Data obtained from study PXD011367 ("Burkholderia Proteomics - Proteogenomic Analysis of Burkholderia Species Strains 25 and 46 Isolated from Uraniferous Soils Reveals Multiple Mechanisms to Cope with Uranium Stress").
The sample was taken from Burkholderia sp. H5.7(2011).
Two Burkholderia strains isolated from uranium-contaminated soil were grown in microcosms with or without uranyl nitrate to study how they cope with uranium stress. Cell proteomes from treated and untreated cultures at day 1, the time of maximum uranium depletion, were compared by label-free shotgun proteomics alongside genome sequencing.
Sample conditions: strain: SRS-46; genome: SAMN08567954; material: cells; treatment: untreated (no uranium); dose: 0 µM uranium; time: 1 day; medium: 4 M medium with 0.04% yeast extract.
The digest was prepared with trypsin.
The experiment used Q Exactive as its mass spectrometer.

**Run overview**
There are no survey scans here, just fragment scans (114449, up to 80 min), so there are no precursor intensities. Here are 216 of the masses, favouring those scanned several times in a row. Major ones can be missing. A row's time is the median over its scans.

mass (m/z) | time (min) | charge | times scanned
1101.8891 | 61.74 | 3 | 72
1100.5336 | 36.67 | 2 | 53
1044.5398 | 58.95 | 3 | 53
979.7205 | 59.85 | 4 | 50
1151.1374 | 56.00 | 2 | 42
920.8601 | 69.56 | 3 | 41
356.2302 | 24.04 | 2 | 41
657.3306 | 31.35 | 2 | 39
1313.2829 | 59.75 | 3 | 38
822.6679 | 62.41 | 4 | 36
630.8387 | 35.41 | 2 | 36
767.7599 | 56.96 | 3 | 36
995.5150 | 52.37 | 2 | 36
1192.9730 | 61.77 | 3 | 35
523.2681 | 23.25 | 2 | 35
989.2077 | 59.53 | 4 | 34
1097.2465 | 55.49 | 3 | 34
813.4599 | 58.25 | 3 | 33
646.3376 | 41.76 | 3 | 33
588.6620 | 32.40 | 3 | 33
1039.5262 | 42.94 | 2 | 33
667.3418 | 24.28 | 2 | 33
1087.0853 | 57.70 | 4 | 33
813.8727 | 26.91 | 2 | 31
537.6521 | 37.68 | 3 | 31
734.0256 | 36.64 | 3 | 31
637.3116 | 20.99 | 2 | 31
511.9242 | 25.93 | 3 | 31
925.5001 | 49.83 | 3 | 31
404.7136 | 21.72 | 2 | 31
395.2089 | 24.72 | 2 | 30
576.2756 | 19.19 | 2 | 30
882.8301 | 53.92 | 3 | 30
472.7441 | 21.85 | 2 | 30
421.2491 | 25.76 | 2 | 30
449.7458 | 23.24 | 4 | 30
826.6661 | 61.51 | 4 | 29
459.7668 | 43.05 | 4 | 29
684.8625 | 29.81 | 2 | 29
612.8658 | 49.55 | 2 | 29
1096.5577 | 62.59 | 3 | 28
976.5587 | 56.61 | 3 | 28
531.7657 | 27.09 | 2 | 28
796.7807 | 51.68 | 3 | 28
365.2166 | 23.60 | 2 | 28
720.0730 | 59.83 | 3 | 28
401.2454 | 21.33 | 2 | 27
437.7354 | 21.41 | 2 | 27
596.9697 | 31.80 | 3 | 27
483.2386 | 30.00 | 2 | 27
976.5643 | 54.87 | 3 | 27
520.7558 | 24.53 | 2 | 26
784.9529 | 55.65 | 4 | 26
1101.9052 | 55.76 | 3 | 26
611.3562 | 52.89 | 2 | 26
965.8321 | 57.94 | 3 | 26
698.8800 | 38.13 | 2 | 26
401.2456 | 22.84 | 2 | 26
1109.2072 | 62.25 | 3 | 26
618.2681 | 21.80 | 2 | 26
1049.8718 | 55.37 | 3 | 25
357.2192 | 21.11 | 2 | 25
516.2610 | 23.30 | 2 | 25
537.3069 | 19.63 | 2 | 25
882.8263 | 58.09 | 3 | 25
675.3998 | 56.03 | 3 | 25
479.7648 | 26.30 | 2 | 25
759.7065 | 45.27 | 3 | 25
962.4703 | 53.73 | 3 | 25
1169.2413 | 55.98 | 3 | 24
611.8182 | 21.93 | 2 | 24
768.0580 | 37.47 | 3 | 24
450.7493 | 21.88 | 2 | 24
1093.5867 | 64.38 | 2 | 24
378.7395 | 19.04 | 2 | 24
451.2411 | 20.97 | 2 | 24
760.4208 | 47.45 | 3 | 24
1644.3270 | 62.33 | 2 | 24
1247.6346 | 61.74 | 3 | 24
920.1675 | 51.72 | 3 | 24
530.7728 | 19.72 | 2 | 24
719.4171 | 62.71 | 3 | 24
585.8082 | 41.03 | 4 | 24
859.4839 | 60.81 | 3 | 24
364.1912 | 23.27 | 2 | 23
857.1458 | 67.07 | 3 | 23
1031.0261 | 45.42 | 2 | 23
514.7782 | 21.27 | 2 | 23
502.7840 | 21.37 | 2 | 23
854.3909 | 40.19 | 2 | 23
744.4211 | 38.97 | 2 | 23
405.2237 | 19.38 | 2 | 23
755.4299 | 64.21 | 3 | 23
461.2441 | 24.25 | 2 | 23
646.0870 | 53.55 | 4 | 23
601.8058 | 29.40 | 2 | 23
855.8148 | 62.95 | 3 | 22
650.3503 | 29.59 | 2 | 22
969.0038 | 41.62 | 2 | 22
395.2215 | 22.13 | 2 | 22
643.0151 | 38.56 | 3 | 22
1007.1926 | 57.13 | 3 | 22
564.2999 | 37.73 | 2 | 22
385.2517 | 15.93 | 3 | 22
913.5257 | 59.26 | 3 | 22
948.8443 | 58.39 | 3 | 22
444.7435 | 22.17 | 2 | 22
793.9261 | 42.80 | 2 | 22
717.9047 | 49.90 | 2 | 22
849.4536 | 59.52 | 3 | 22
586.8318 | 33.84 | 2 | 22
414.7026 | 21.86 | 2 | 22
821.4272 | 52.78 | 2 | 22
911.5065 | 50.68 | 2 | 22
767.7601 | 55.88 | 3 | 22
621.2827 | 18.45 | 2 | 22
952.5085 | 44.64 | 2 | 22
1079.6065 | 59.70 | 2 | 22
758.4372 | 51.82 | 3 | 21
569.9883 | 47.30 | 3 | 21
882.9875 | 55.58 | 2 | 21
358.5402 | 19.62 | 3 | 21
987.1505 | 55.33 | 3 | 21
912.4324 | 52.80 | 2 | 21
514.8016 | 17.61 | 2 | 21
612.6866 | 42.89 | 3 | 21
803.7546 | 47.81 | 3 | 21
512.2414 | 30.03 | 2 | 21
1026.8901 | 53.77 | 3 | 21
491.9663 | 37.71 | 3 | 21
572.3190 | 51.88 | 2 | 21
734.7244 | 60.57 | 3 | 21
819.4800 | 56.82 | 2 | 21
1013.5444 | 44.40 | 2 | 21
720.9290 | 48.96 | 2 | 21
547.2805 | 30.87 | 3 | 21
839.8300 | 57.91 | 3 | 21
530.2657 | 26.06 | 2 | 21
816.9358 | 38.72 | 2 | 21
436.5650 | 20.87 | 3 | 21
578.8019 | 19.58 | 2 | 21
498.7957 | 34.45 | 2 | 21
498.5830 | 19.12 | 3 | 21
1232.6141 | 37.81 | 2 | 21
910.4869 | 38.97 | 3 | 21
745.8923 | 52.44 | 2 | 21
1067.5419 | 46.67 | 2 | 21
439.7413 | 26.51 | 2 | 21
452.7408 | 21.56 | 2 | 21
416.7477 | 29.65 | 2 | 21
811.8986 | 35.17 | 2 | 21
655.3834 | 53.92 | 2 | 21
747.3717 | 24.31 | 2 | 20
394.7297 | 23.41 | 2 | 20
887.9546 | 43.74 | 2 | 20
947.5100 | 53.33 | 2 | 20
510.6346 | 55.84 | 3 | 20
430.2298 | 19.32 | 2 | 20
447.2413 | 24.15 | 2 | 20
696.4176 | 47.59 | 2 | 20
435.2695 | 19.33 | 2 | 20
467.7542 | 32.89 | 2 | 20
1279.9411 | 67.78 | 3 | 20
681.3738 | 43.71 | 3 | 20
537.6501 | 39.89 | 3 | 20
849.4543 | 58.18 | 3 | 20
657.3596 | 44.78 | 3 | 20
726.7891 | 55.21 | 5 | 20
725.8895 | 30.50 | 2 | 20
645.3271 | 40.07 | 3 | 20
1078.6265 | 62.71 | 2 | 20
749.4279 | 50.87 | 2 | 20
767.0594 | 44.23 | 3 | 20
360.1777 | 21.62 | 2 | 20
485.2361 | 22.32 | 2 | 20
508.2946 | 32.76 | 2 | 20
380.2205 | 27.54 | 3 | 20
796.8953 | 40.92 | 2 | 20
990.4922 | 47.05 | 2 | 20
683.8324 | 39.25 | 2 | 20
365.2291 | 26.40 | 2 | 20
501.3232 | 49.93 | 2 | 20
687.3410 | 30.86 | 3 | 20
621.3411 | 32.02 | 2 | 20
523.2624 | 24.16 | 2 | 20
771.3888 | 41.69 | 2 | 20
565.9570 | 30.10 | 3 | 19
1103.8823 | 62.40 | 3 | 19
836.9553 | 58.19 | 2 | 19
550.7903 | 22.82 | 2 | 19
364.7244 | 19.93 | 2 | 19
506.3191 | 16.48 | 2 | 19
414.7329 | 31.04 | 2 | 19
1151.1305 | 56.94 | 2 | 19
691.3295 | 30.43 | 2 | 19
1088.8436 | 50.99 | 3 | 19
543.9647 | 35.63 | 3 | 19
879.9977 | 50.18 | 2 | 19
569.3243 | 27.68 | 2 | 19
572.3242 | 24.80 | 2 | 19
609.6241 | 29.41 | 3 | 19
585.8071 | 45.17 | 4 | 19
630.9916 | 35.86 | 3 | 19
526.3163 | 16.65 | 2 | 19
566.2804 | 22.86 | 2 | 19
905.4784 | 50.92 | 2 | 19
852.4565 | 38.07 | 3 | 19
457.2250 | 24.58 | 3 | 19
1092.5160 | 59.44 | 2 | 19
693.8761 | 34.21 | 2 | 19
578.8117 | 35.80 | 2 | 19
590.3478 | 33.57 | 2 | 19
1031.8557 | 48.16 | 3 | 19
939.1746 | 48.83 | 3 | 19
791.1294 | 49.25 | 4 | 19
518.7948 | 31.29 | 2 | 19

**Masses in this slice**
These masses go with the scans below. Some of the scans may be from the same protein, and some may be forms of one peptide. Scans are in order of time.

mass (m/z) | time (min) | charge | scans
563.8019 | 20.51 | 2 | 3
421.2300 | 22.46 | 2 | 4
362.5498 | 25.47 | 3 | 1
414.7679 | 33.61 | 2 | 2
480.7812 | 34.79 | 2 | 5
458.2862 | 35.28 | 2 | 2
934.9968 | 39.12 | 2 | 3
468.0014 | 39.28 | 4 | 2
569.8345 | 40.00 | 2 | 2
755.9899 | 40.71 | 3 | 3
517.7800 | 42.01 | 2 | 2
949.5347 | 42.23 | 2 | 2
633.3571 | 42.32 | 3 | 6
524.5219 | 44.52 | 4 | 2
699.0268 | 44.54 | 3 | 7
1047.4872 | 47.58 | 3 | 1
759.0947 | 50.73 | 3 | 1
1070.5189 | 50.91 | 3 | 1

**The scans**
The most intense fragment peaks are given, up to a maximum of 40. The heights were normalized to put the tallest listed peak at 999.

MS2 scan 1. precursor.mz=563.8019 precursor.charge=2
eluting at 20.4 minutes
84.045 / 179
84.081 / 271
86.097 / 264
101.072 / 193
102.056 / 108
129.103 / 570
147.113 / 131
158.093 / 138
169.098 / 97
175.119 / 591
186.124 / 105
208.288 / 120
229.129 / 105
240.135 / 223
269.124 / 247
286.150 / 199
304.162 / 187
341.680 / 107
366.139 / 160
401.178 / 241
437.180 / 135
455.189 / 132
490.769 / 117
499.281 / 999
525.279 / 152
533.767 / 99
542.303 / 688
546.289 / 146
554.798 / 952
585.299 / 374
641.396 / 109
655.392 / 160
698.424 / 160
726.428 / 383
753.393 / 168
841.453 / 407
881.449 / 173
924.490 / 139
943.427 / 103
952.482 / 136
Interpreted peaks: 175.119 is y1, 542.303 is y5, 655.392 is y6, 726.428 is y7, 841.453 is y8, 499.281 is y9 2+, 286.150 is b2, 401.178 is b3, 585.299 is b5, 341.680 is b6 2+, 753.393 is b7, 881.449 is b8, 952.482 is b9, 158.093 is y1-NH3, 229.129 is y2-NH3, 525.279 is y5-NH3, 490.769 is y9-NH3 2+, 269.124 is b2-NH3, 455.189 is b4-NH3, 102.056 is a1, 924.490 is a9, 554.798 is p-H2O 2+, 169.098 is PA internal, 84.045 is Imm-E-H2O, 86.097 is Imm-L/I, 101.072 is Imm-Q
Peptide candidates:
1) ERDALPAQAR, probability 99%

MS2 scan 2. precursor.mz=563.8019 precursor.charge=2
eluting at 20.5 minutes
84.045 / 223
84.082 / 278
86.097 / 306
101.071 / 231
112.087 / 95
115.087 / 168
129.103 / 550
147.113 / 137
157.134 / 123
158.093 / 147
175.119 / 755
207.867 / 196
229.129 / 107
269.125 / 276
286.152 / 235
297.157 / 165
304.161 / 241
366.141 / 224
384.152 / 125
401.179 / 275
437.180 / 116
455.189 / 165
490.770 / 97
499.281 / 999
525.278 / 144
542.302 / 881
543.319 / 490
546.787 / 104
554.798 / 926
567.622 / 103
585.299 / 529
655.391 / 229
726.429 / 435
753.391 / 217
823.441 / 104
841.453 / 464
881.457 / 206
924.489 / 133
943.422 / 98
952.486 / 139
The same precursor as scan 1 and at about the same time. Shared peaks include that scan's b8, b9, y1, y5, y6, y7, y8 and y9 2+.
Interpreted peaks: 175.119 is y1, 542.302 is y5, 655.391 is y6, 726.429 is y7, 841.453 is y8, 499.281 is y9 2+, 286.152 is b2, 401.179 is b3, 585.299 is b5, 753.391 is b7, 881.457 is b8, 952.486 is b9, 158.093 is y1-NH3, 229.129 is y2-NH3, 525.278 is y5-NH3, 823.441 is y8-H2O, 490.770 is y9-NH3 2+, 269.125 is b2-NH3, 384.152 is b3-NH3, 455.189 is b4-NH3, 924.489 is a9, 554.798 is p-H2O 2+, 297.157 is PAQ internal, 84.045 is Imm-E-H2O, 86.097 is Imm-L/I, 101.071 is Imm-Q, 112.087 is Imm-R-NH3
Peptide candidates:
1) ERDALPAQAR, probability 99%

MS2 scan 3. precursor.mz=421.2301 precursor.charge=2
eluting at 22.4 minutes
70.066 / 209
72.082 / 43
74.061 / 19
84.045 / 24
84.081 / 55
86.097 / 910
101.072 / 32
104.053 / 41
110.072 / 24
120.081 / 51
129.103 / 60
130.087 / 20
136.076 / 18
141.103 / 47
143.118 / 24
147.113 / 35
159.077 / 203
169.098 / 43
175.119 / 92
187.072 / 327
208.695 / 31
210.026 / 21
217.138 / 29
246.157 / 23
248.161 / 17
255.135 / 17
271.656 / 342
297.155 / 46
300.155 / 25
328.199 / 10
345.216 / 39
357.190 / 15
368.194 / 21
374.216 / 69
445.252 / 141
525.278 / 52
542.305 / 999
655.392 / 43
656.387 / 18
Relative to scan 1, this peptide measures about 285.14 Da lighter. Recurring here: scan 1's y1, y5 and y6. Moved by the same mass: scan 1's b5 to 300.155 (b3 here).
Interpreted peaks: 175.119 is y1, 246.157 is y2, 374.216 is y3, 445.252 is y4, 542.305 is y5, 271.656 is y5 2+, 655.392 is y6, 328.199 is y6 2+, 187.072 is b2, 300.155 is b3, 357.190 is y3-NH3, 525.278 is y5-NH3, 159.077 is a2, 141.103 is PA-CO internal, 169.098 is PA internal, 297.155 is PAQ internal, 368.194 is PAQA internal, 70.066 is Imm-P, 84.045 is Imm-Q-NH3, 86.097 is Imm-L/I, 101.072 is Imm-Q
Peptide candidates:
1) DALPAQAR, probability 99%

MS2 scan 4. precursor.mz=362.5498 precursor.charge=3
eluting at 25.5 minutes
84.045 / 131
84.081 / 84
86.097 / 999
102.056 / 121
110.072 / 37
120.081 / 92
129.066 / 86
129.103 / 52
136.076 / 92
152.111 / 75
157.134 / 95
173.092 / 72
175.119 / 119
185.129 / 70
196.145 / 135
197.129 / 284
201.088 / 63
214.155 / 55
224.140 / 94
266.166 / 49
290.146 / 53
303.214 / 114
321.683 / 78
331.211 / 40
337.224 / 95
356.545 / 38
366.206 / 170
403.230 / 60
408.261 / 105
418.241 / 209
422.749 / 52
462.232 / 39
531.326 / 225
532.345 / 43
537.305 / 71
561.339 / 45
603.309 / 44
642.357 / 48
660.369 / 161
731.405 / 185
Interpreted peaks: 303.214 is y2, 152.111 is y2 2+, 418.241 is y3, 531.326 is y4, 266.166 is y4 2+, 660.369 is y5, 731.405 is y6, 366.206 is y6 2+, 422.749 is y7 2+, 129.103 is y1-H2O, 642.357 is y5-H2O, 321.683 is y5-H2O 2+, 224.140 is b2-H2O, 337.224 is b3-H2O, 408.261 is b4-H2O, 537.305 is b5-H2O, 214.155 is a2, 356.545 is p-H2O 3+, 157.134 is IA-CO internal, 173.092 is AE-CO internal, 185.129 is IA internal, 201.088 is AE internal, 84.045 is Imm-E-H2O, 84.081 is Imm-K-NH3, 86.097 is Imm-L/I, 102.056 is Imm-E
Peptide candidates:
1) QIIAEIDRK, probability 99%

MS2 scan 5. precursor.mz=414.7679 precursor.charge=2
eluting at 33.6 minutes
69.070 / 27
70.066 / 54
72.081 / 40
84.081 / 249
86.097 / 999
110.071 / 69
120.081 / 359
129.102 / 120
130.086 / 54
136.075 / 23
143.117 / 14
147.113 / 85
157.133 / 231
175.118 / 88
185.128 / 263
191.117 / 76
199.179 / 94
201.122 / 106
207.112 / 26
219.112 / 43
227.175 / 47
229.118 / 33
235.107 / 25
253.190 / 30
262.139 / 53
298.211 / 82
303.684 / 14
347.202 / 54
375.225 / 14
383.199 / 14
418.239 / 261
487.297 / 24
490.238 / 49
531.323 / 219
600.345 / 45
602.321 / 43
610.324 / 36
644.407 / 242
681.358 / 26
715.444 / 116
Interpreted peaks: 147.113 is y1, 531.323 is y5, 644.407 is y6, 715.444 is y7, 185.128 is b2, 298.211 is b3, 129.102 is y1-H2O, 130.086 is y1-NH3, 157.133 is a2, 72.081 is Imm-V, 84.081 is Imm-K-NH3, 86.097 is Imm-L/I
Peptide candidates:
1) IAIVGK[+43.0058]GK, probability 75%
2) something unlisted, probability 25%

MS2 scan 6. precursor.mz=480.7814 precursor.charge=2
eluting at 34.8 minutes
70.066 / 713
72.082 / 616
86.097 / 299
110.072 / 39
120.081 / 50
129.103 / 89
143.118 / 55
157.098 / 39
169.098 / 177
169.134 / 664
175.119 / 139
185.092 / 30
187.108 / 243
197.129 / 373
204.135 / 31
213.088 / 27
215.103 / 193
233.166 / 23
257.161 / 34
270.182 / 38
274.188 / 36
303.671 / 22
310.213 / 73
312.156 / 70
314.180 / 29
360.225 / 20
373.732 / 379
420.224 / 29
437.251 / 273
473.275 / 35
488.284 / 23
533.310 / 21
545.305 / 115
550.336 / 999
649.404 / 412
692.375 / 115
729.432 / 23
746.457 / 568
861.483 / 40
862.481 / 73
Interpreted peaks: 175.119 is y1, 274.188 is y2, 437.251 is y3, 550.336 is y4, 649.404 is y5, 746.457 is y6, 373.732 is y6 2+, 861.483 is y7, 215.103 is b2, 312.156 is b3, 257.161 is y2-NH3, 420.224 is y3-NH3, 533.310 is y4-NH3, 729.432 is y6-NH3, 187.108 is a2, 169.134 is PV-CO internal, 185.092 is DP-CO internal, 197.129 is PV internal, 213.088 is DP internal, 310.213 is PVL internal, 473.275 is PVLY internal, 70.066 is Imm-P, 72.082 is Imm-V, 86.097 is Imm-L/I
Peptide candidates:
1) VDPVLYVR, probability 99%
Likely co-fragmented peptide: VGLFGGAGVGK/2 at m/z 481.28, with 157.098 is b2, 204.135 is y2, 270.182 is b3, 360.225 is y4, 488.284 is y6, 545.305 is y7, 692.375 is y8, 862.481 is y10

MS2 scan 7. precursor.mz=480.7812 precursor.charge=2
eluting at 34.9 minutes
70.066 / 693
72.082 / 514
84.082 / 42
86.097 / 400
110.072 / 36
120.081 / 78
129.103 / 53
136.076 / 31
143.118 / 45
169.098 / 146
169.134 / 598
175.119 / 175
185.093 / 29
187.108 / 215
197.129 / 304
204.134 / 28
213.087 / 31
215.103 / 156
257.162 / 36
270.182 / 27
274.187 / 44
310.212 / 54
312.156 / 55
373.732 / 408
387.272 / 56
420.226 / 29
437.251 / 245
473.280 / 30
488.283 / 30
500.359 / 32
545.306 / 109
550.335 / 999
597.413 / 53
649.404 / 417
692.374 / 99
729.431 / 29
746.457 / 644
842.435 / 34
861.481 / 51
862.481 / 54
Same precursor as scan 6 and at about the same time. Recurring here: scan 6's y1, y2, y3, y4, y5, y6, y6 2+ and y7.
Interpreted peaks: 175.119 is y1, 274.187 is y2, 437.251 is y3, 550.335 is y4, 649.404 is y5, 746.457 is y6, 373.732 is y6 2+, 861.481 is y7, 215.103 is b2, 312.156 is b3, 257.162 is y2-NH3, 420.226 is y3-NH3, 729.431 is y6-NH3, 187.108 is a2, 169.134 is PV-CO internal, 185.093 is DP-CO internal, 197.129 is PV internal, 213.087 is DP internal, 310.212 is PVL internal, 473.280 is PVLY internal, 70.066 is Imm-P, 72.082 is Imm-V, 86.097 is Imm-L/I, 136.076 is Imm-Y
Peptide candidates:
1) VDPVLYVR, probability 99%
Likely co-fragmented peptide: VGLFGGAGVGK/2 at m/z 481.28, with 204.134 is y2, 270.182 is b3, 488.283 is y6, 545.306 is y7, 692.374 is y8, 862.481 is y10

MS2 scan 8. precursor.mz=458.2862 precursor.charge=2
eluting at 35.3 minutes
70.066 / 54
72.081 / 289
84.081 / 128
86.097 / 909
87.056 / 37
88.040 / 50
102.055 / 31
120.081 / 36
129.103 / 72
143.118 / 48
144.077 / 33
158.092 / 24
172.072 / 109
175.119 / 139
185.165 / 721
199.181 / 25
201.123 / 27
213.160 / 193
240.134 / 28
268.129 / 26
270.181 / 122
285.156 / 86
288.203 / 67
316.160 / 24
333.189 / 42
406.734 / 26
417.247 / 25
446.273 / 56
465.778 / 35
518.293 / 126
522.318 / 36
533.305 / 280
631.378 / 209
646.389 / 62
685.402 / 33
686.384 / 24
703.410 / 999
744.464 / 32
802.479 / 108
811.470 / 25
Interpreted peaks: 175.119 is y1, 333.189 is y3, 446.273 is y4, 533.305 is y5, 646.389 is y6, 703.410 is y7, 802.479 is y8, 213.160 is b2, 270.181 is b3, 158.092 is y1-NH3, 316.160 is y3-NH3, 685.402 is y7-H2O, 686.384 is y7-NH3, 185.165 is a2, 201.123 is LS internal, 72.081 is Imm-V, 86.097 is Imm-L/I
Peptide candidates:
1) LVGLSLASR, probability 99%

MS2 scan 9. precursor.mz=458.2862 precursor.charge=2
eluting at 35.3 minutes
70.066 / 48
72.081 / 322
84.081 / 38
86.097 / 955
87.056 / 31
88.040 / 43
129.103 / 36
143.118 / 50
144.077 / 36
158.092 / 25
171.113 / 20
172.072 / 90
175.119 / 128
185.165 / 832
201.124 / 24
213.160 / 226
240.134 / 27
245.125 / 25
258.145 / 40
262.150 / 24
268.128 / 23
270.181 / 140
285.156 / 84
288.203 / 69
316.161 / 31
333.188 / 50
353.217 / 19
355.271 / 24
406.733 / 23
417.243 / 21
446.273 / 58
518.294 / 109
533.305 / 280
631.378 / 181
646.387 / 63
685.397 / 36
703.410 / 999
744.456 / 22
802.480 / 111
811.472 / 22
Same precursor as scan 8 and at about the same time. The peaks in common include scan 8's b3, y1, y3, y4, y5, y6, y7 and y8.
Interpreted peaks: 175.119 is y1, 262.150 is y2, 333.188 is y3, 446.273 is y4, 533.305 is y5, 646.387 is y6, 703.410 is y7, 802.480 is y8, 213.160 is b2, 270.181 is b3, 158.092 is y1-NH3, 245.125 is y2-NH3, 316.161 is y3-NH3, 685.397 is y7-H2O, 185.165 is a2, 143.118 is GL-CO internal, 171.113 is GL internal, 201.124 is LS internal, 240.134 is GLS-H2O internal, 258.145 is GLS internal, 72.081 is Imm-V, 86.097 is Imm-L/I
Peptide candidates:
1) LVGLSLASR, probability 99%

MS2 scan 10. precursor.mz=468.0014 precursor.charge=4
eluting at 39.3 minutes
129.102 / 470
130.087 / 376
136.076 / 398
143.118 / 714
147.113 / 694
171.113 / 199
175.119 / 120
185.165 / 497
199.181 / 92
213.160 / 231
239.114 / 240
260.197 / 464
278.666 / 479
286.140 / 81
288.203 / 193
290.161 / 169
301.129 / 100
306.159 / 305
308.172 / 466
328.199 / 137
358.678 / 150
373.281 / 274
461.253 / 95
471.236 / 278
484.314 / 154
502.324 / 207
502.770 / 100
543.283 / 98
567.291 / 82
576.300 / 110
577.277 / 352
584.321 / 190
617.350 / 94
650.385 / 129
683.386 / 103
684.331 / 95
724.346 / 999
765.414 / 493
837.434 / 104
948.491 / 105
Interpreted peaks: 147.113 is y1, 260.197 is y2, 373.281 is y3, 502.324 is y4, 617.350 is y5, 948.491 is y8, 543.283 is y9 2+, 171.113 is b2, 308.172 is b3, 471.236 is b4, 584.321 is b5, 683.386 is b6, 461.253 is b8 2+, 576.300 is b10 2+, 684.331 is b12 2+, 129.102 is y1-H2O, 130.087 is y1-NH3, 484.314 is y4-H2O, 290.161 is b3-H2O, 502.770 is b9-H2O 2+, 567.291 is b10-H2O 2+, 143.118 is a2, 185.165 is LV-CO internal, 213.160 is LV internal, 239.114 is TH internal, 301.129 is HY internal, 136.076 is Imm-Y
Peptide candidates:
1) GLHYLVTHTETDELLK, probability 99%

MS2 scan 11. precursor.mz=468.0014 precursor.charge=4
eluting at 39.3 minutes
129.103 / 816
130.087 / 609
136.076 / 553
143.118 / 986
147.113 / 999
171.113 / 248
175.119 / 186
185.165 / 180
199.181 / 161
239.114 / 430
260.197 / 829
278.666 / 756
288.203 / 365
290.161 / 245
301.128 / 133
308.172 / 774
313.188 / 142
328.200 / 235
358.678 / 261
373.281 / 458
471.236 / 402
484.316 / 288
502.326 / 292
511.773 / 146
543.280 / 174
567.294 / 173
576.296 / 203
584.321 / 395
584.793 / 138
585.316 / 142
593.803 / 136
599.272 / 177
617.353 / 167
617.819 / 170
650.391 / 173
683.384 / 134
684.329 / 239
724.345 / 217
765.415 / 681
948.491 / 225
The same precursor as scan 10 and at about the same time. Shared peaks include scan 10's b12 2+, y1, y2, y3, y4, y5, y8 and y9 2+.
Interpreted peaks: 147.113 is y1, 260.197 is y2, 373.281 is y3, 502.326 is y4, 617.353 is y5, 948.491 is y8, 543.280 is y9 2+, 593.803 is y10 2+, 171.113 is b2, 308.172 is b3, 471.236 is b4, 584.321 is b5, 683.384 is b6, 511.773 is b9 2+, 576.296 is b10 2+, 684.329 is b12 2+, 129.103 is y1-H2O, 130.087 is y1-NH3, 484.316 is y4-H2O, 584.793 is y10-H2O 2+, 290.161 is b3-H2O, 567.294 is b10-H2O 2+, 617.819 is b11-H2O 2+, 143.118 is a2, 239.114 is TH internal, 301.128 is HY internal, 136.076 is Imm-Y
Peptide candidates:
1) GLHYLVTHTETDELLK, probability 99%

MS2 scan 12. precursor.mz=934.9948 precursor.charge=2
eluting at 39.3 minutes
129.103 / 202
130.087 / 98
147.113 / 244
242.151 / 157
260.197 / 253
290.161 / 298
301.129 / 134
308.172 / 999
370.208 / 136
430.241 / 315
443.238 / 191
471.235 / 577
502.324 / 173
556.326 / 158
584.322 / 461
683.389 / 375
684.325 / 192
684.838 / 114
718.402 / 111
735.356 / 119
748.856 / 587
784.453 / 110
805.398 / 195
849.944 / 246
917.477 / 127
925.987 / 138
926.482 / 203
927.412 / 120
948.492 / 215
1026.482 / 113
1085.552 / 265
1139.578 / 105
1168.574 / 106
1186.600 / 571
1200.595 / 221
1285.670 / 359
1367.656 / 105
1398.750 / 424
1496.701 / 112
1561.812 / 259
Same neutral mass as scan 10, at another charge and at about the same time. The peaks in common include scan 10's b3, b4, b5, b6, y1, y2, y4 and y8.
Interpreted peaks: 147.113 is y1, 260.197 is y2, 502.324 is y4, 718.402 is y6, 948.492 is y8, 1085.552 is y9, 1186.600 is y10, 1285.670 is y11, 1398.750 is y12, 1561.812 is y13, 849.944 is y14 2+, 308.172 is b3, 471.235 is b4, 584.322 is b5, 683.389 is b6, 1367.656 is b12, 1496.701 is b13, 748.856 is b13 2+, 805.398 is b14 2+, 129.103 is y1-H2O, 130.087 is y1-NH3, 1168.574 is y10-H2O, 290.161 is b3-H2O, 443.238 is a4, 556.326 is a5, 925.987 is p-H2O 2+, 926.482 is p-NH3 2+, 301.129 is HY internal
Peptide candidates:
1) GLHYLVTHTETDELLK, probability 99%

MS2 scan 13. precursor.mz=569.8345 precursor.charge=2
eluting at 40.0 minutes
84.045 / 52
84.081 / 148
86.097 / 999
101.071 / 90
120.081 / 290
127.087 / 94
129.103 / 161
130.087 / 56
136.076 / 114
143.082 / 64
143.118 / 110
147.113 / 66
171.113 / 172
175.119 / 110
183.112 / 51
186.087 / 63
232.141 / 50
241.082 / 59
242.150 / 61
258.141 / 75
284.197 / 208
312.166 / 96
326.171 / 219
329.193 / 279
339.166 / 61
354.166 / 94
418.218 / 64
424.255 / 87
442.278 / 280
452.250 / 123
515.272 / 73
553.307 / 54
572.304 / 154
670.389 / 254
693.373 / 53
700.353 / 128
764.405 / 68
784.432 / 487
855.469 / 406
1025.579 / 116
Interpreted peaks: 175.119 is y1, 232.141 is y2, 329.193 is y3, 442.278 is y4, 670.389 is y6, 784.432 is y7, 855.469 is y8, 1025.579 is y10, 171.113 is b2, 284.197 is b3, 312.166 is y3-NH3, 553.307 is y5-H2O, 452.250 is b5-NH3, 143.118 is a2, 186.087 is AN internal, 242.150 is GLA internal, 84.045 is Imm-E-H2O, 86.097 is Imm-L/I
Peptide candidates:
1) LGLANVELPGR, probability 99%

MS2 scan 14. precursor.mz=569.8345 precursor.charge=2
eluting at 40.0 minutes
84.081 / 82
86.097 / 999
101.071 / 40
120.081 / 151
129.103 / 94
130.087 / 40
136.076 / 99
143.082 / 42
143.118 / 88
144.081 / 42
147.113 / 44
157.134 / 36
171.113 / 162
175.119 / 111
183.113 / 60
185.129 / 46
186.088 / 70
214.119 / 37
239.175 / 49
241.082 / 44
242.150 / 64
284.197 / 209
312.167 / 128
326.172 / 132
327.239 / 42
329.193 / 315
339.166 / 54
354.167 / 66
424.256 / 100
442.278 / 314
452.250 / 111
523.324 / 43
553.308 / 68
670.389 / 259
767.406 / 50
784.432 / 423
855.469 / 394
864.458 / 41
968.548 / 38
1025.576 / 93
The same precursor as scan 13 and at about the same time. The peaks in common include scan 13's b3, y1, y3, y4, y6, y7, y8 and y10.
Interpreted peaks: 175.119 is y1, 329.193 is y3, 442.278 is y4, 670.389 is y6, 784.432 is y7, 855.469 is y8, 968.548 is y9, 1025.576 is y10, 171.113 is b2, 284.197 is b3, 312.167 is y3-NH3, 553.308 is y5-H2O, 767.406 is y7-NH3, 452.250 is b5-NH3, 143.118 is a2, 157.134 is LA-CO internal, 185.129 is LA internal, 186.088 is AN internal, 214.119 is NV internal, 242.150 is GLA internal, 86.097 is Imm-L/I
Peptide candidates:
1) LGLANVELPGR, probability 99%

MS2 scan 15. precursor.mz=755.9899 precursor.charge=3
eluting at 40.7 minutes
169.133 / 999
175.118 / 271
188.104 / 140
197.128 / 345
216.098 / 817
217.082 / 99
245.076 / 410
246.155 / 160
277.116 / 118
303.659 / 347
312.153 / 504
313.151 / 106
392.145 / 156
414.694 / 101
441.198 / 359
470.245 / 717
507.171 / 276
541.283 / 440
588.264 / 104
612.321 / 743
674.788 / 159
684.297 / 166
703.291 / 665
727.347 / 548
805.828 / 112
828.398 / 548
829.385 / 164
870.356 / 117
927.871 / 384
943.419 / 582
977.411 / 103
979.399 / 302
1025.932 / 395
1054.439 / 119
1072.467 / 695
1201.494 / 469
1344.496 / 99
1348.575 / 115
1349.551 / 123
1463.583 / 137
Interpreted peaks: none
Peptide candidates: unknown

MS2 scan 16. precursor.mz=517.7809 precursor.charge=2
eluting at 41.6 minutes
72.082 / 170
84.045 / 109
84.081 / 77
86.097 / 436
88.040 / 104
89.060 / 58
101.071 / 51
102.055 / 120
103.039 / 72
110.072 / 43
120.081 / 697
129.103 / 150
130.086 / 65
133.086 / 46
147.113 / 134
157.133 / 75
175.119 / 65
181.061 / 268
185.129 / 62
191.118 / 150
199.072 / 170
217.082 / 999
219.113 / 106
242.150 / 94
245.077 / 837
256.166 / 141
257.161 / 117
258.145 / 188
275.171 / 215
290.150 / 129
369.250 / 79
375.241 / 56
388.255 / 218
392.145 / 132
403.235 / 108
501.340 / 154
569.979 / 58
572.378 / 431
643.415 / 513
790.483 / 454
Interpreted peaks: 147.113 is y1, 275.171 is y2, 388.255 is y3, 501.340 is y4, 572.378 is y5, 643.415 is y6, 790.483 is y7, 245.077 is b2, 392.145 is b3, 129.103 is y1-H2O, 130.086 is y1-NH3, 257.161 is y2-H2O, 258.145 is y2-NH3, 88.040 is a1, 217.082 is a2, 157.133 is AL-CO internal, 185.129 is AL internal, 191.118 is FA-CO internal, 219.113 is FA internal, 242.150 is LQ internal, 256.166 is AAL internal, 290.150 is FAA internal, 369.250 is AALL internal, 403.235 is FAAL internal, 84.045 is Imm-E-H2O, 84.081 is Imm-K-NH3, 86.097 is Imm-L/I, 101.071 is Imm-Q, 102.055 is Imm-E, 120.081 is Imm-F
Peptide candidates:
1) DEFAALLQK, probability 99%

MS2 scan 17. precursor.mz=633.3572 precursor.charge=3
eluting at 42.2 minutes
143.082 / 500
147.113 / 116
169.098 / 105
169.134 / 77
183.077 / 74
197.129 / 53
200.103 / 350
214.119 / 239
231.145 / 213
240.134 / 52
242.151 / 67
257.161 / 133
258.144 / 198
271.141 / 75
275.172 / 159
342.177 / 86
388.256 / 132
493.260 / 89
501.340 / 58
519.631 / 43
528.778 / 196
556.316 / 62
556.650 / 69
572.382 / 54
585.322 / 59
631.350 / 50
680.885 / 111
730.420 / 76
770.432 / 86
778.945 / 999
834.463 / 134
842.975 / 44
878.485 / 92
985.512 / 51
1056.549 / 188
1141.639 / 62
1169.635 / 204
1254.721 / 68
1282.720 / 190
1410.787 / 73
Relative to scan 16, the neutral mass is about 863.50 Da heavier. The peaks in common include scan 16's y1, y2, y3, y4 and y5.
Interpreted peaks: 147.113 is y1, 275.172 is y2, 388.256 is y3, 501.340 is y4, 572.382 is y5, 631.350 is y11 2+, 680.885 is y12 2+, 242.151 is b3, 257.161 is y2-H2O, 258.144 is y2-NH3
Peptide candidates:
1) VAAQPAVARDEFAALLQK, probability 90%

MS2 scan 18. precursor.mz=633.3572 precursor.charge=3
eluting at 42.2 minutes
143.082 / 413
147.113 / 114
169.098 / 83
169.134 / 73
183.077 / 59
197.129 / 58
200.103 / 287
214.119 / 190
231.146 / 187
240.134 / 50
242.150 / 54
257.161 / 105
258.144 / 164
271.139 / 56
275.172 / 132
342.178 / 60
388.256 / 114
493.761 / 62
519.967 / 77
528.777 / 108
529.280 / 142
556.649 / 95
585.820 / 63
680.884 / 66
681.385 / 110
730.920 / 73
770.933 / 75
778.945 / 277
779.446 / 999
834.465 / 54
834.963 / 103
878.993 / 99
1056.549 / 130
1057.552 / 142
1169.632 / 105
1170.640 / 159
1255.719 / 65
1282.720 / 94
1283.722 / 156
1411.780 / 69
Same precursor as scan 17 and at about the same time. Recurring here: that scan's b3, y1, y2, y3 and y12 2+.
Interpreted peaks: 147.113 is y1, 275.172 is y2, 388.256 is y3, 680.884 is y12 2+, 242.150 is b3, 257.161 is y2-H2O, 258.144 is y2-NH3, 681.385 is y12 2+ M+1
Peptide candidates:
1) VAAQPAVARDEFAALLQK, probability 90%

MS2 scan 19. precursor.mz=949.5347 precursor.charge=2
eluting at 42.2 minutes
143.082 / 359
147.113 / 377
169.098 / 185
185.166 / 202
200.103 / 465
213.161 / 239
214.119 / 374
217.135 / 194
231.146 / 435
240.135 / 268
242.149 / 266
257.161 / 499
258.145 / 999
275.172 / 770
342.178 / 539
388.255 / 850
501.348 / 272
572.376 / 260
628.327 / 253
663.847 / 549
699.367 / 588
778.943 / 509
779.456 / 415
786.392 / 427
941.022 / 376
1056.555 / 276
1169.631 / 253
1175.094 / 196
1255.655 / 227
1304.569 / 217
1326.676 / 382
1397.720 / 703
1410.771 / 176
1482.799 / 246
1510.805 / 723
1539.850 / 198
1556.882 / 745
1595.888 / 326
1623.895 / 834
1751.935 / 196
Same neutral mass as scan 17, in a different charge state and at about the same time. The peaks in common include that scan's b3, y1, y2, y3, y4 and y5.
Interpreted peaks: 147.113 is y1, 275.172 is y2, 388.255 is y3, 501.348 is y4, 572.376 is y5, 242.149 is b3, 1255.655 is b12, 628.327 is b12 2+, 1326.676 is b13, 663.847 is b13 2+, 1397.720 is b14, 699.367 is b14 2+, 1510.805 is b15, 1623.895 is b16, 1751.935 is b17, 257.161 is y2-H2O, 258.145 is y2-NH3, 1595.888 is a16, 941.022 is p-NH3 2+, 143.082 is AA internal, 169.098 is PA internal, 200.103 is AQ internal
Peptide candidates:
1) VAAQPAVARDEFAALLQK, probability 90%

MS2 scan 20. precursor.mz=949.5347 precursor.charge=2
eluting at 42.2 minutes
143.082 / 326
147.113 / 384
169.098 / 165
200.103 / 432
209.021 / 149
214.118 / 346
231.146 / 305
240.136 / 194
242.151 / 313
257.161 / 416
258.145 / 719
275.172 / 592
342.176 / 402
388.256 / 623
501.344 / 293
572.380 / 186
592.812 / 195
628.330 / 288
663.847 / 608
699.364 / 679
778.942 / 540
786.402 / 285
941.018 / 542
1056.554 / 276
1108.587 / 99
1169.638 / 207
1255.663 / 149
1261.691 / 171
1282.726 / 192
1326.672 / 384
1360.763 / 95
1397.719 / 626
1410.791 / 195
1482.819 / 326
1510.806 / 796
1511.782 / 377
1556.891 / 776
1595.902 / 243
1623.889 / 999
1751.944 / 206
Same precursor as scan 19 and at about the same time. The peaks in common include that scan's b15, b16, b17, y1, y2, y3, y4 and y5.
Interpreted peaks: 147.113 is y1, 275.172 is y2, 388.256 is y3, 501.344 is y4, 572.380 is y5, 1261.691 is y11, 1360.763 is y12, 242.151 is b3, 1108.587 is b11, 1255.663 is b12, 628.330 is b12 2+, 1326.672 is b13, 663.847 is b13 2+, 1397.719 is b14, 699.364 is b14 2+, 1510.806 is b15, 1623.889 is b16, 1751.944 is b17, 257.161 is y2-H2O, 258.145 is y2-NH3, 1482.819 is a15, 1595.902 is a16, 941.018 is p-NH3 2+, 143.082 is AA internal, 169.098 is PA internal, 200.103 is AQ internal
Peptide candidates:
1) VAAQPAVARDEFAALLQK, probability 99%

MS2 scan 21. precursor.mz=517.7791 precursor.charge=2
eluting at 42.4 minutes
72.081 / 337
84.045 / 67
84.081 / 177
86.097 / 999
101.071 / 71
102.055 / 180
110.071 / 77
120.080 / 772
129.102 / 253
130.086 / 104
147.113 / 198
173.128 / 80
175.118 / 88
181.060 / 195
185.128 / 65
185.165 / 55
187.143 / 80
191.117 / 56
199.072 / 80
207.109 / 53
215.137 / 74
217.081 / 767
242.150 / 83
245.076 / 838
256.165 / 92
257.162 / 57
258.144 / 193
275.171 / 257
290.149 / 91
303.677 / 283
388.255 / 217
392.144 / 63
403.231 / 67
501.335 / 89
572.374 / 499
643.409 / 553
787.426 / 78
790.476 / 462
The same precursor as scan 16. Recurring here: that scan's b3, y1, y2, y3, y4, y5, y6 and y7.
Interpreted peaks: 147.113 is y1, 275.171 is y2, 388.255 is y3, 501.335 is y4, 572.374 is y5, 643.409 is y6, 790.476 is y7, 245.076 is b2, 392.144 is b3, 129.102 is y1-H2O, 130.086 is y1-NH3, 257.162 is y2-H2O, 258.144 is y2-NH3, 217.081 is a2, 185.128 is AL internal, 242.150 is LQ internal, 256.165 is AAL internal, 290.149 is FAA internal, 403.231 is FAAL internal, 84.045 is Imm-E-H2O, 84.081 is Imm-K-NH3, 86.097 is Imm-L/I, 101.071 is Imm-Q, 102.055 is Imm-E, 120.080 is Imm-F
Peptide candidates:
1) DEFAALLQK, probability 99%

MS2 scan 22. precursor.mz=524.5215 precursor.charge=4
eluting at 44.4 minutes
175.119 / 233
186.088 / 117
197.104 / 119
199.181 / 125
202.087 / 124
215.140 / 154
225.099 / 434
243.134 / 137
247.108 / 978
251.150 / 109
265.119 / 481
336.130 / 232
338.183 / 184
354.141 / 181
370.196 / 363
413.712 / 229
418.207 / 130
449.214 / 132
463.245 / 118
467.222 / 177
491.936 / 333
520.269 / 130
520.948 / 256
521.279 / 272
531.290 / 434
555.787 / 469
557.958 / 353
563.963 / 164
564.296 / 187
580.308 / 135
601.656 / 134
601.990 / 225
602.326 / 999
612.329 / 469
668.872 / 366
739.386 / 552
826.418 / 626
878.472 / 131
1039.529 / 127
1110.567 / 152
Interpreted peaks: 175.119 is y1, 418.207 is y3, 531.290 is y4, 602.326 is y5, 739.386 is y6, 370.196 is y6 2+, 826.418 is y7, 413.712 is y7 2+, 463.245 is y8 2+, 1039.529 is y9, 520.269 is y9 2+, 1110.567 is y10, 555.787 is y10 2+, 612.329 is y11 2+, 668.872 is y12 2+, 491.936 is y13 3+, 520.948 is y14 3+, 563.963 is y15 3+, 601.656 is y16 3+, 265.119 is a2, 186.088 is AN internal, 197.104 is SH-CO internal, 215.140 is LE-CO internal, 225.099 is SH internal, 243.134 is LE internal, 251.150 is HL internal, 336.130 is ESH-H2O internal, 338.183 is SHL internal, 354.141 is ESH internal, 467.222 is LESH internal, 521.279 is y14 3+ M+1, 564.296 is y15 3+ M+1, 601.990 is y16 3+ M+1
Peptide candidates:
1) EYLESHLIANVSHALNER, probability 99%

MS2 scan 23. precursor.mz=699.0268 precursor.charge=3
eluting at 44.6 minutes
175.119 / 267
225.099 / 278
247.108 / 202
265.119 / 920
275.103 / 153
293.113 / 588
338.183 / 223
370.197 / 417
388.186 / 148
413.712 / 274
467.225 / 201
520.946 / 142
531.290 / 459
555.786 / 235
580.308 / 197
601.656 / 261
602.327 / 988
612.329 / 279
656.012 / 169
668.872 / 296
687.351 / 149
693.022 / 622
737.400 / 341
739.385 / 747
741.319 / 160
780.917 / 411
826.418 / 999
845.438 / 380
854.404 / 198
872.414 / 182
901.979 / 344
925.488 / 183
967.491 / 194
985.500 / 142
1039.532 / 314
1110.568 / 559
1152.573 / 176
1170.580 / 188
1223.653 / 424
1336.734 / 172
The same neutral mass as scan 22, in a different charge state and at about the same time. Shared peaks include that scan's y7, y7 2+, y9, y10, y10 2+, y11 2+, y12 2+ and y16 3+.
Interpreted peaks: 175.119 is y1, 531.290 is y4, 602.327 is y5, 739.385 is y6, 370.197 is y6 2+, 826.418 is y7, 413.712 is y7 2+, 925.488 is y8, 1039.532 is y9, 1110.568 is y10, 555.786 is y10 2+, 1223.653 is y11, 612.329 is y11 2+, 1336.734 is y12, 668.872 is y12 2+, 737.400 is y13 2+, 780.917 is y14 2+, 845.438 is y15 2+, 901.979 is y16 2+, 601.656 is y16 3+, 656.012 is y17 3+, 293.113 is b2, 872.414 is b7, 985.500 is b8, 1170.580 is b10, 275.103 is b2-H2O, 388.186 is b3-H2O, 741.319 is b6-H2O, 854.404 is b7-H2O, 967.491 is b8-H2O, 1152.573 is b10-H2O, 265.119 is a2, 693.022 is p-H2O 3+, 225.099 is SH internal, 338.183 is SHL internal, 467.225 is LESH internal
Peptide candidates:
1) EYLESHLIANVSHALNER, probability 99%

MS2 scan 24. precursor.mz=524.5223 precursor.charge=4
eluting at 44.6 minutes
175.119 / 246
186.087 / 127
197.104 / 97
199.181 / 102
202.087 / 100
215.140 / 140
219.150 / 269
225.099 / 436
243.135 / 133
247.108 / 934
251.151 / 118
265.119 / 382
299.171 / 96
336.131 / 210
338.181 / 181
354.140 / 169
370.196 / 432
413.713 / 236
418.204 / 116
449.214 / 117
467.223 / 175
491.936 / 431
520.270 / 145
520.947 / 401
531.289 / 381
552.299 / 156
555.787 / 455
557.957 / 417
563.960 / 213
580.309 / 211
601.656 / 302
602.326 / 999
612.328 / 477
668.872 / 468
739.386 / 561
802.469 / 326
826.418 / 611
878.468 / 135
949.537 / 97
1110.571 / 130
The same neutral mass as scan 23, at another charge and at about the same time. Recurring here: scan 23's y6 2+, y7, y7 2+, y10, y10 2+, y11 2+, y12 2+ and y16 3+.
Interpreted peaks: 175.119 is y1, 418.204 is y3, 531.289 is y4, 602.326 is y5, 739.386 is y6, 370.196 is y6 2+, 826.418 is y7, 413.713 is y7 2+, 520.270 is y9 2+, 1110.571 is y10, 555.787 is y10 2+, 612.328 is y11 2+, 668.872 is y12 2+, 491.936 is y13 3+, 520.947 is y14 3+, 563.960 is y15 3+, 601.656 is y16 3+, 265.119 is a2, 186.087 is AN internal, 197.104 is SH-CO internal, 215.140 is LE-CO internal, 225.099 is SH internal, 243.135 is LE internal, 251.151 is HL internal, 299.171 is IAN internal, 336.131 is ESH-H2O internal, 338.181 is SHL internal, 354.140 is ESH internal, 467.223 is LESH internal
Peptide candidates:
1) EYLESHLIANVSHALNER, probability 99%

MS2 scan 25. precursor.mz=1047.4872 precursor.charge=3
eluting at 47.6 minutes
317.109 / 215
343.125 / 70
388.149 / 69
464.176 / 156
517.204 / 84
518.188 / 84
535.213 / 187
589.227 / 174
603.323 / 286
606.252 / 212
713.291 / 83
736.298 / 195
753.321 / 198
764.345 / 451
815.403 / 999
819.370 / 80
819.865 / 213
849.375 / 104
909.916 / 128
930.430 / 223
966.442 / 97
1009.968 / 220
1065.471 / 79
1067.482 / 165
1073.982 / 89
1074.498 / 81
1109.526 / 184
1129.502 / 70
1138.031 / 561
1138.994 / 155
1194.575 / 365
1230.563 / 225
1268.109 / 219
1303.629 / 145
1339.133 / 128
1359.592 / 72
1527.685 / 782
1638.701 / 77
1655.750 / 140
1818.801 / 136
Interpreted peaks: 603.323 is y6, 815.403 is y8, 930.430 is y9, 1067.482 is y10, 1230.563 is y11, 1359.592 is y12, 1527.685 is y14, 764.345 is y14 2+, 1655.750 is y15, 1818.801 is y16, 909.916 is y16 2+, 966.442 is y17 2+, 1009.968 is y18 2+, 1073.982 is y19 2+, 1109.526 is y20 2+, 1138.031 is y21 2+, 1194.575 is y22 2+, 1268.109 is y23 2+, 1303.629 is y24 2+, 1339.133 is y25 2+, 317.109 is b3, 464.176 is b4, 535.213 is b5, 606.252 is b6, 753.321 is b7, 1638.701 is y15-NH3, 819.370 is y15-H2O 2+, 819.865 is y15-NH3 2+, 1065.471 is y19-NH3 2+, 1129.502 is y21-NH3 2+, 517.204 is b5-H2O, 518.188 is b5-NH3, 589.227 is b6-NH3, 736.298 is b7-NH3, 849.375 is b8-NH3, 713.291 is PAEYHD internal
Peptide candidates:
1) NSDFAAFIGAQSLYQPAEYHDPDATANAR, probability 99%

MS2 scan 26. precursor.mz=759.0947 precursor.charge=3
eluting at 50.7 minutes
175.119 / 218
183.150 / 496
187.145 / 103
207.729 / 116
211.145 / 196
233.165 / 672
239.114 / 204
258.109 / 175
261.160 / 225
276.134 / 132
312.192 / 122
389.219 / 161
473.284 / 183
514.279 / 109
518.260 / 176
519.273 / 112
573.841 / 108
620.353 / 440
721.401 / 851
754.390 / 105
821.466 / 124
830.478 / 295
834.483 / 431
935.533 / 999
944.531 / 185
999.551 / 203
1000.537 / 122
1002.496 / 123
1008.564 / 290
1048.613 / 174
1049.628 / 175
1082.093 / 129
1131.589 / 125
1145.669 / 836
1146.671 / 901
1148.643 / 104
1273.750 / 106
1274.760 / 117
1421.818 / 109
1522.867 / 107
Interpreted peaks: 175.119 is y1, 473.284 is y4, 620.353 is y5, 721.401 is y6, 834.483 is y7, 935.533 is y8, 1048.613 is y9, 1145.669 is y10, 261.160 is b2, 389.219 is b3, 518.260 is b4, 754.390 is b6, 1002.496 is b8, 821.466 is y14-NH3 2+, 999.551 is y17-NH3 2+, 233.165 is a2, 183.150 is PI-CO internal, 211.145 is PI internal, 239.114 is HT internal, 258.109 is QE internal, 276.134 is FQ internal, 312.192 is PIT internal, 514.279 is HTFK internal, 1146.671 is y10 M+1
Peptide candidates:
1) LFQEVHTFKPITLTFANLR, probability 99%

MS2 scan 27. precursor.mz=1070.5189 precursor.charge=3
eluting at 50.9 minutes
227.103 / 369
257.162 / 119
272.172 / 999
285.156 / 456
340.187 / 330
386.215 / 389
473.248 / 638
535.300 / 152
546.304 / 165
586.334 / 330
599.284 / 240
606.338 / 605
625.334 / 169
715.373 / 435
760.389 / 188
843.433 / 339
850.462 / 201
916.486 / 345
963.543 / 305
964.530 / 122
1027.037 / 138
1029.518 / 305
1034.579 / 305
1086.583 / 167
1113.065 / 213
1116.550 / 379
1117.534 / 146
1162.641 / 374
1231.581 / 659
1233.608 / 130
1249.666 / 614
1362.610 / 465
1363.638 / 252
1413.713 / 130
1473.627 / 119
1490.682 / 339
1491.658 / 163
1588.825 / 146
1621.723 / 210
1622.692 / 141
Interpreted peaks: 272.172 is y2, 386.215 is y3, 473.248 is y4, 586.334 is y5, 715.373 is y6, 843.433 is y7, 1029.518 is y8, 1116.550 is y9, 1231.581 is y10, 1362.610 is y11, 1490.682 is y12, 1621.723 is y13, 535.300 is b6, 606.338 is b7, 850.462 is b9, 963.543 is b10, 1034.579 is b11, 546.304 is b12 2+, 1162.641 is b13, 1249.666 is b14, 625.334 is b14 2+, 1588.825 is b17, 285.156 is y5-NH3 2+, 1473.627 is y12-NH3, 227.103 is PE internal, 340.187 is PEL internal, 599.284 is PELMQ internal
Peptide candidates:
1) IAAAAHAPFIAGASPELMQMDSWQELSNPR, probability 99%

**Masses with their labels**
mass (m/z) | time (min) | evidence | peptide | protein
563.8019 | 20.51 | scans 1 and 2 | ERDALPAQAR | Uncharacterized protein (A0ABD4E1U7)
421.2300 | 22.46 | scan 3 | DALPAQAR | Uncharacterized protein (A0ABD4E1U7)
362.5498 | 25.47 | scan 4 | QIIAEIDRK | Type VI secretion system contractile sheath large subunit (A0ABN5D4S3)
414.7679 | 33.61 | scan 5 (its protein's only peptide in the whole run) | IAIVGK[+43.0058]GK (uncertain) | OmpA family protein (A0AA89CAZ9), if the peptide is right (rests on one peptide)
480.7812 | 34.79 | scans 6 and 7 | VDPVLYVR | Uncharacterized protein (A0ABD4E1U7)
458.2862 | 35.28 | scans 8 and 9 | LVGLSLASR | Uncharacterized protein (A0ABD4E1U7)
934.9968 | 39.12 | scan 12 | GLHYLVTHTETDELLK | Type VI secretion system contractile sheath large subunit (A0ABN5D4S3)
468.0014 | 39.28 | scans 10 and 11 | GLHYLVTHTETDELLK | Type VI secretion system contractile sheath large subunit (A0ABN5D4S3)
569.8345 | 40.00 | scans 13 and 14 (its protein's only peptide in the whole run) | LGLANVELPGR | folC (rests on one peptide)
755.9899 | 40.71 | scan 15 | unknown | -
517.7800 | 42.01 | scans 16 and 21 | DEFAALLQK | Type VI secretion system contractile sheath large subunit (A0ABN5D4S3)
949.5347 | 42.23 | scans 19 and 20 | VAAQPAVARDEFAALLQK | a variant or close relative of Type VI secretion system contractile sheath large subunit (A0ABN5D4S3)
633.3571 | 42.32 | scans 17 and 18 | VAAQPAVARDEFAALLQK | a variant or close relative of Type VI secretion system contractile sheath large subunit (A0ABN5D4S3)
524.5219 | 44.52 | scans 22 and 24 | EYLESHLIANVSHALNER | Uncharacterized protein (A0ABD4E1U7)
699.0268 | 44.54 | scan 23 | EYLESHLIANVSHALNER | Uncharacterized protein (A0ABD4E1U7)
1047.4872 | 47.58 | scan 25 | NSDFAAFIGAQSLYQPAEYHDPDATANAR | Type VI secretion system contractile sheath large subunit (A0ABN5D4S3)
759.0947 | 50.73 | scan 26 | LFQEVHTFKPITLTFANLR | Uncharacterized protein (A0ABD4E1U7)
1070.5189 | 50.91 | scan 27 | IAAAAHAPFIAGASPELMQMDSWQELSNPR | Type VI secretion system contractile sheath large subunit (A0ABN5D4S3)

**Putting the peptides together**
- Scans 1, 2, 3, 6, 7, 8, 9, 22, 23, 24 and 26: 6 peptides of Uncharacterized protein (WJ68_12345, A0ABD4E1U7, Burkholderia ubonensis). These scans cover residues 47-93 and 119-135 of its 202 residues.
- Scans 4, 10, 11, 12, 16, 17, 18, 19, 20, 21, 25 and 27: 6 peptides of Type VI secretion system contractile sheath large subunit (CO711_28805, A0ABN5D4S3, Burkholderia cepacia) or of its close relatives.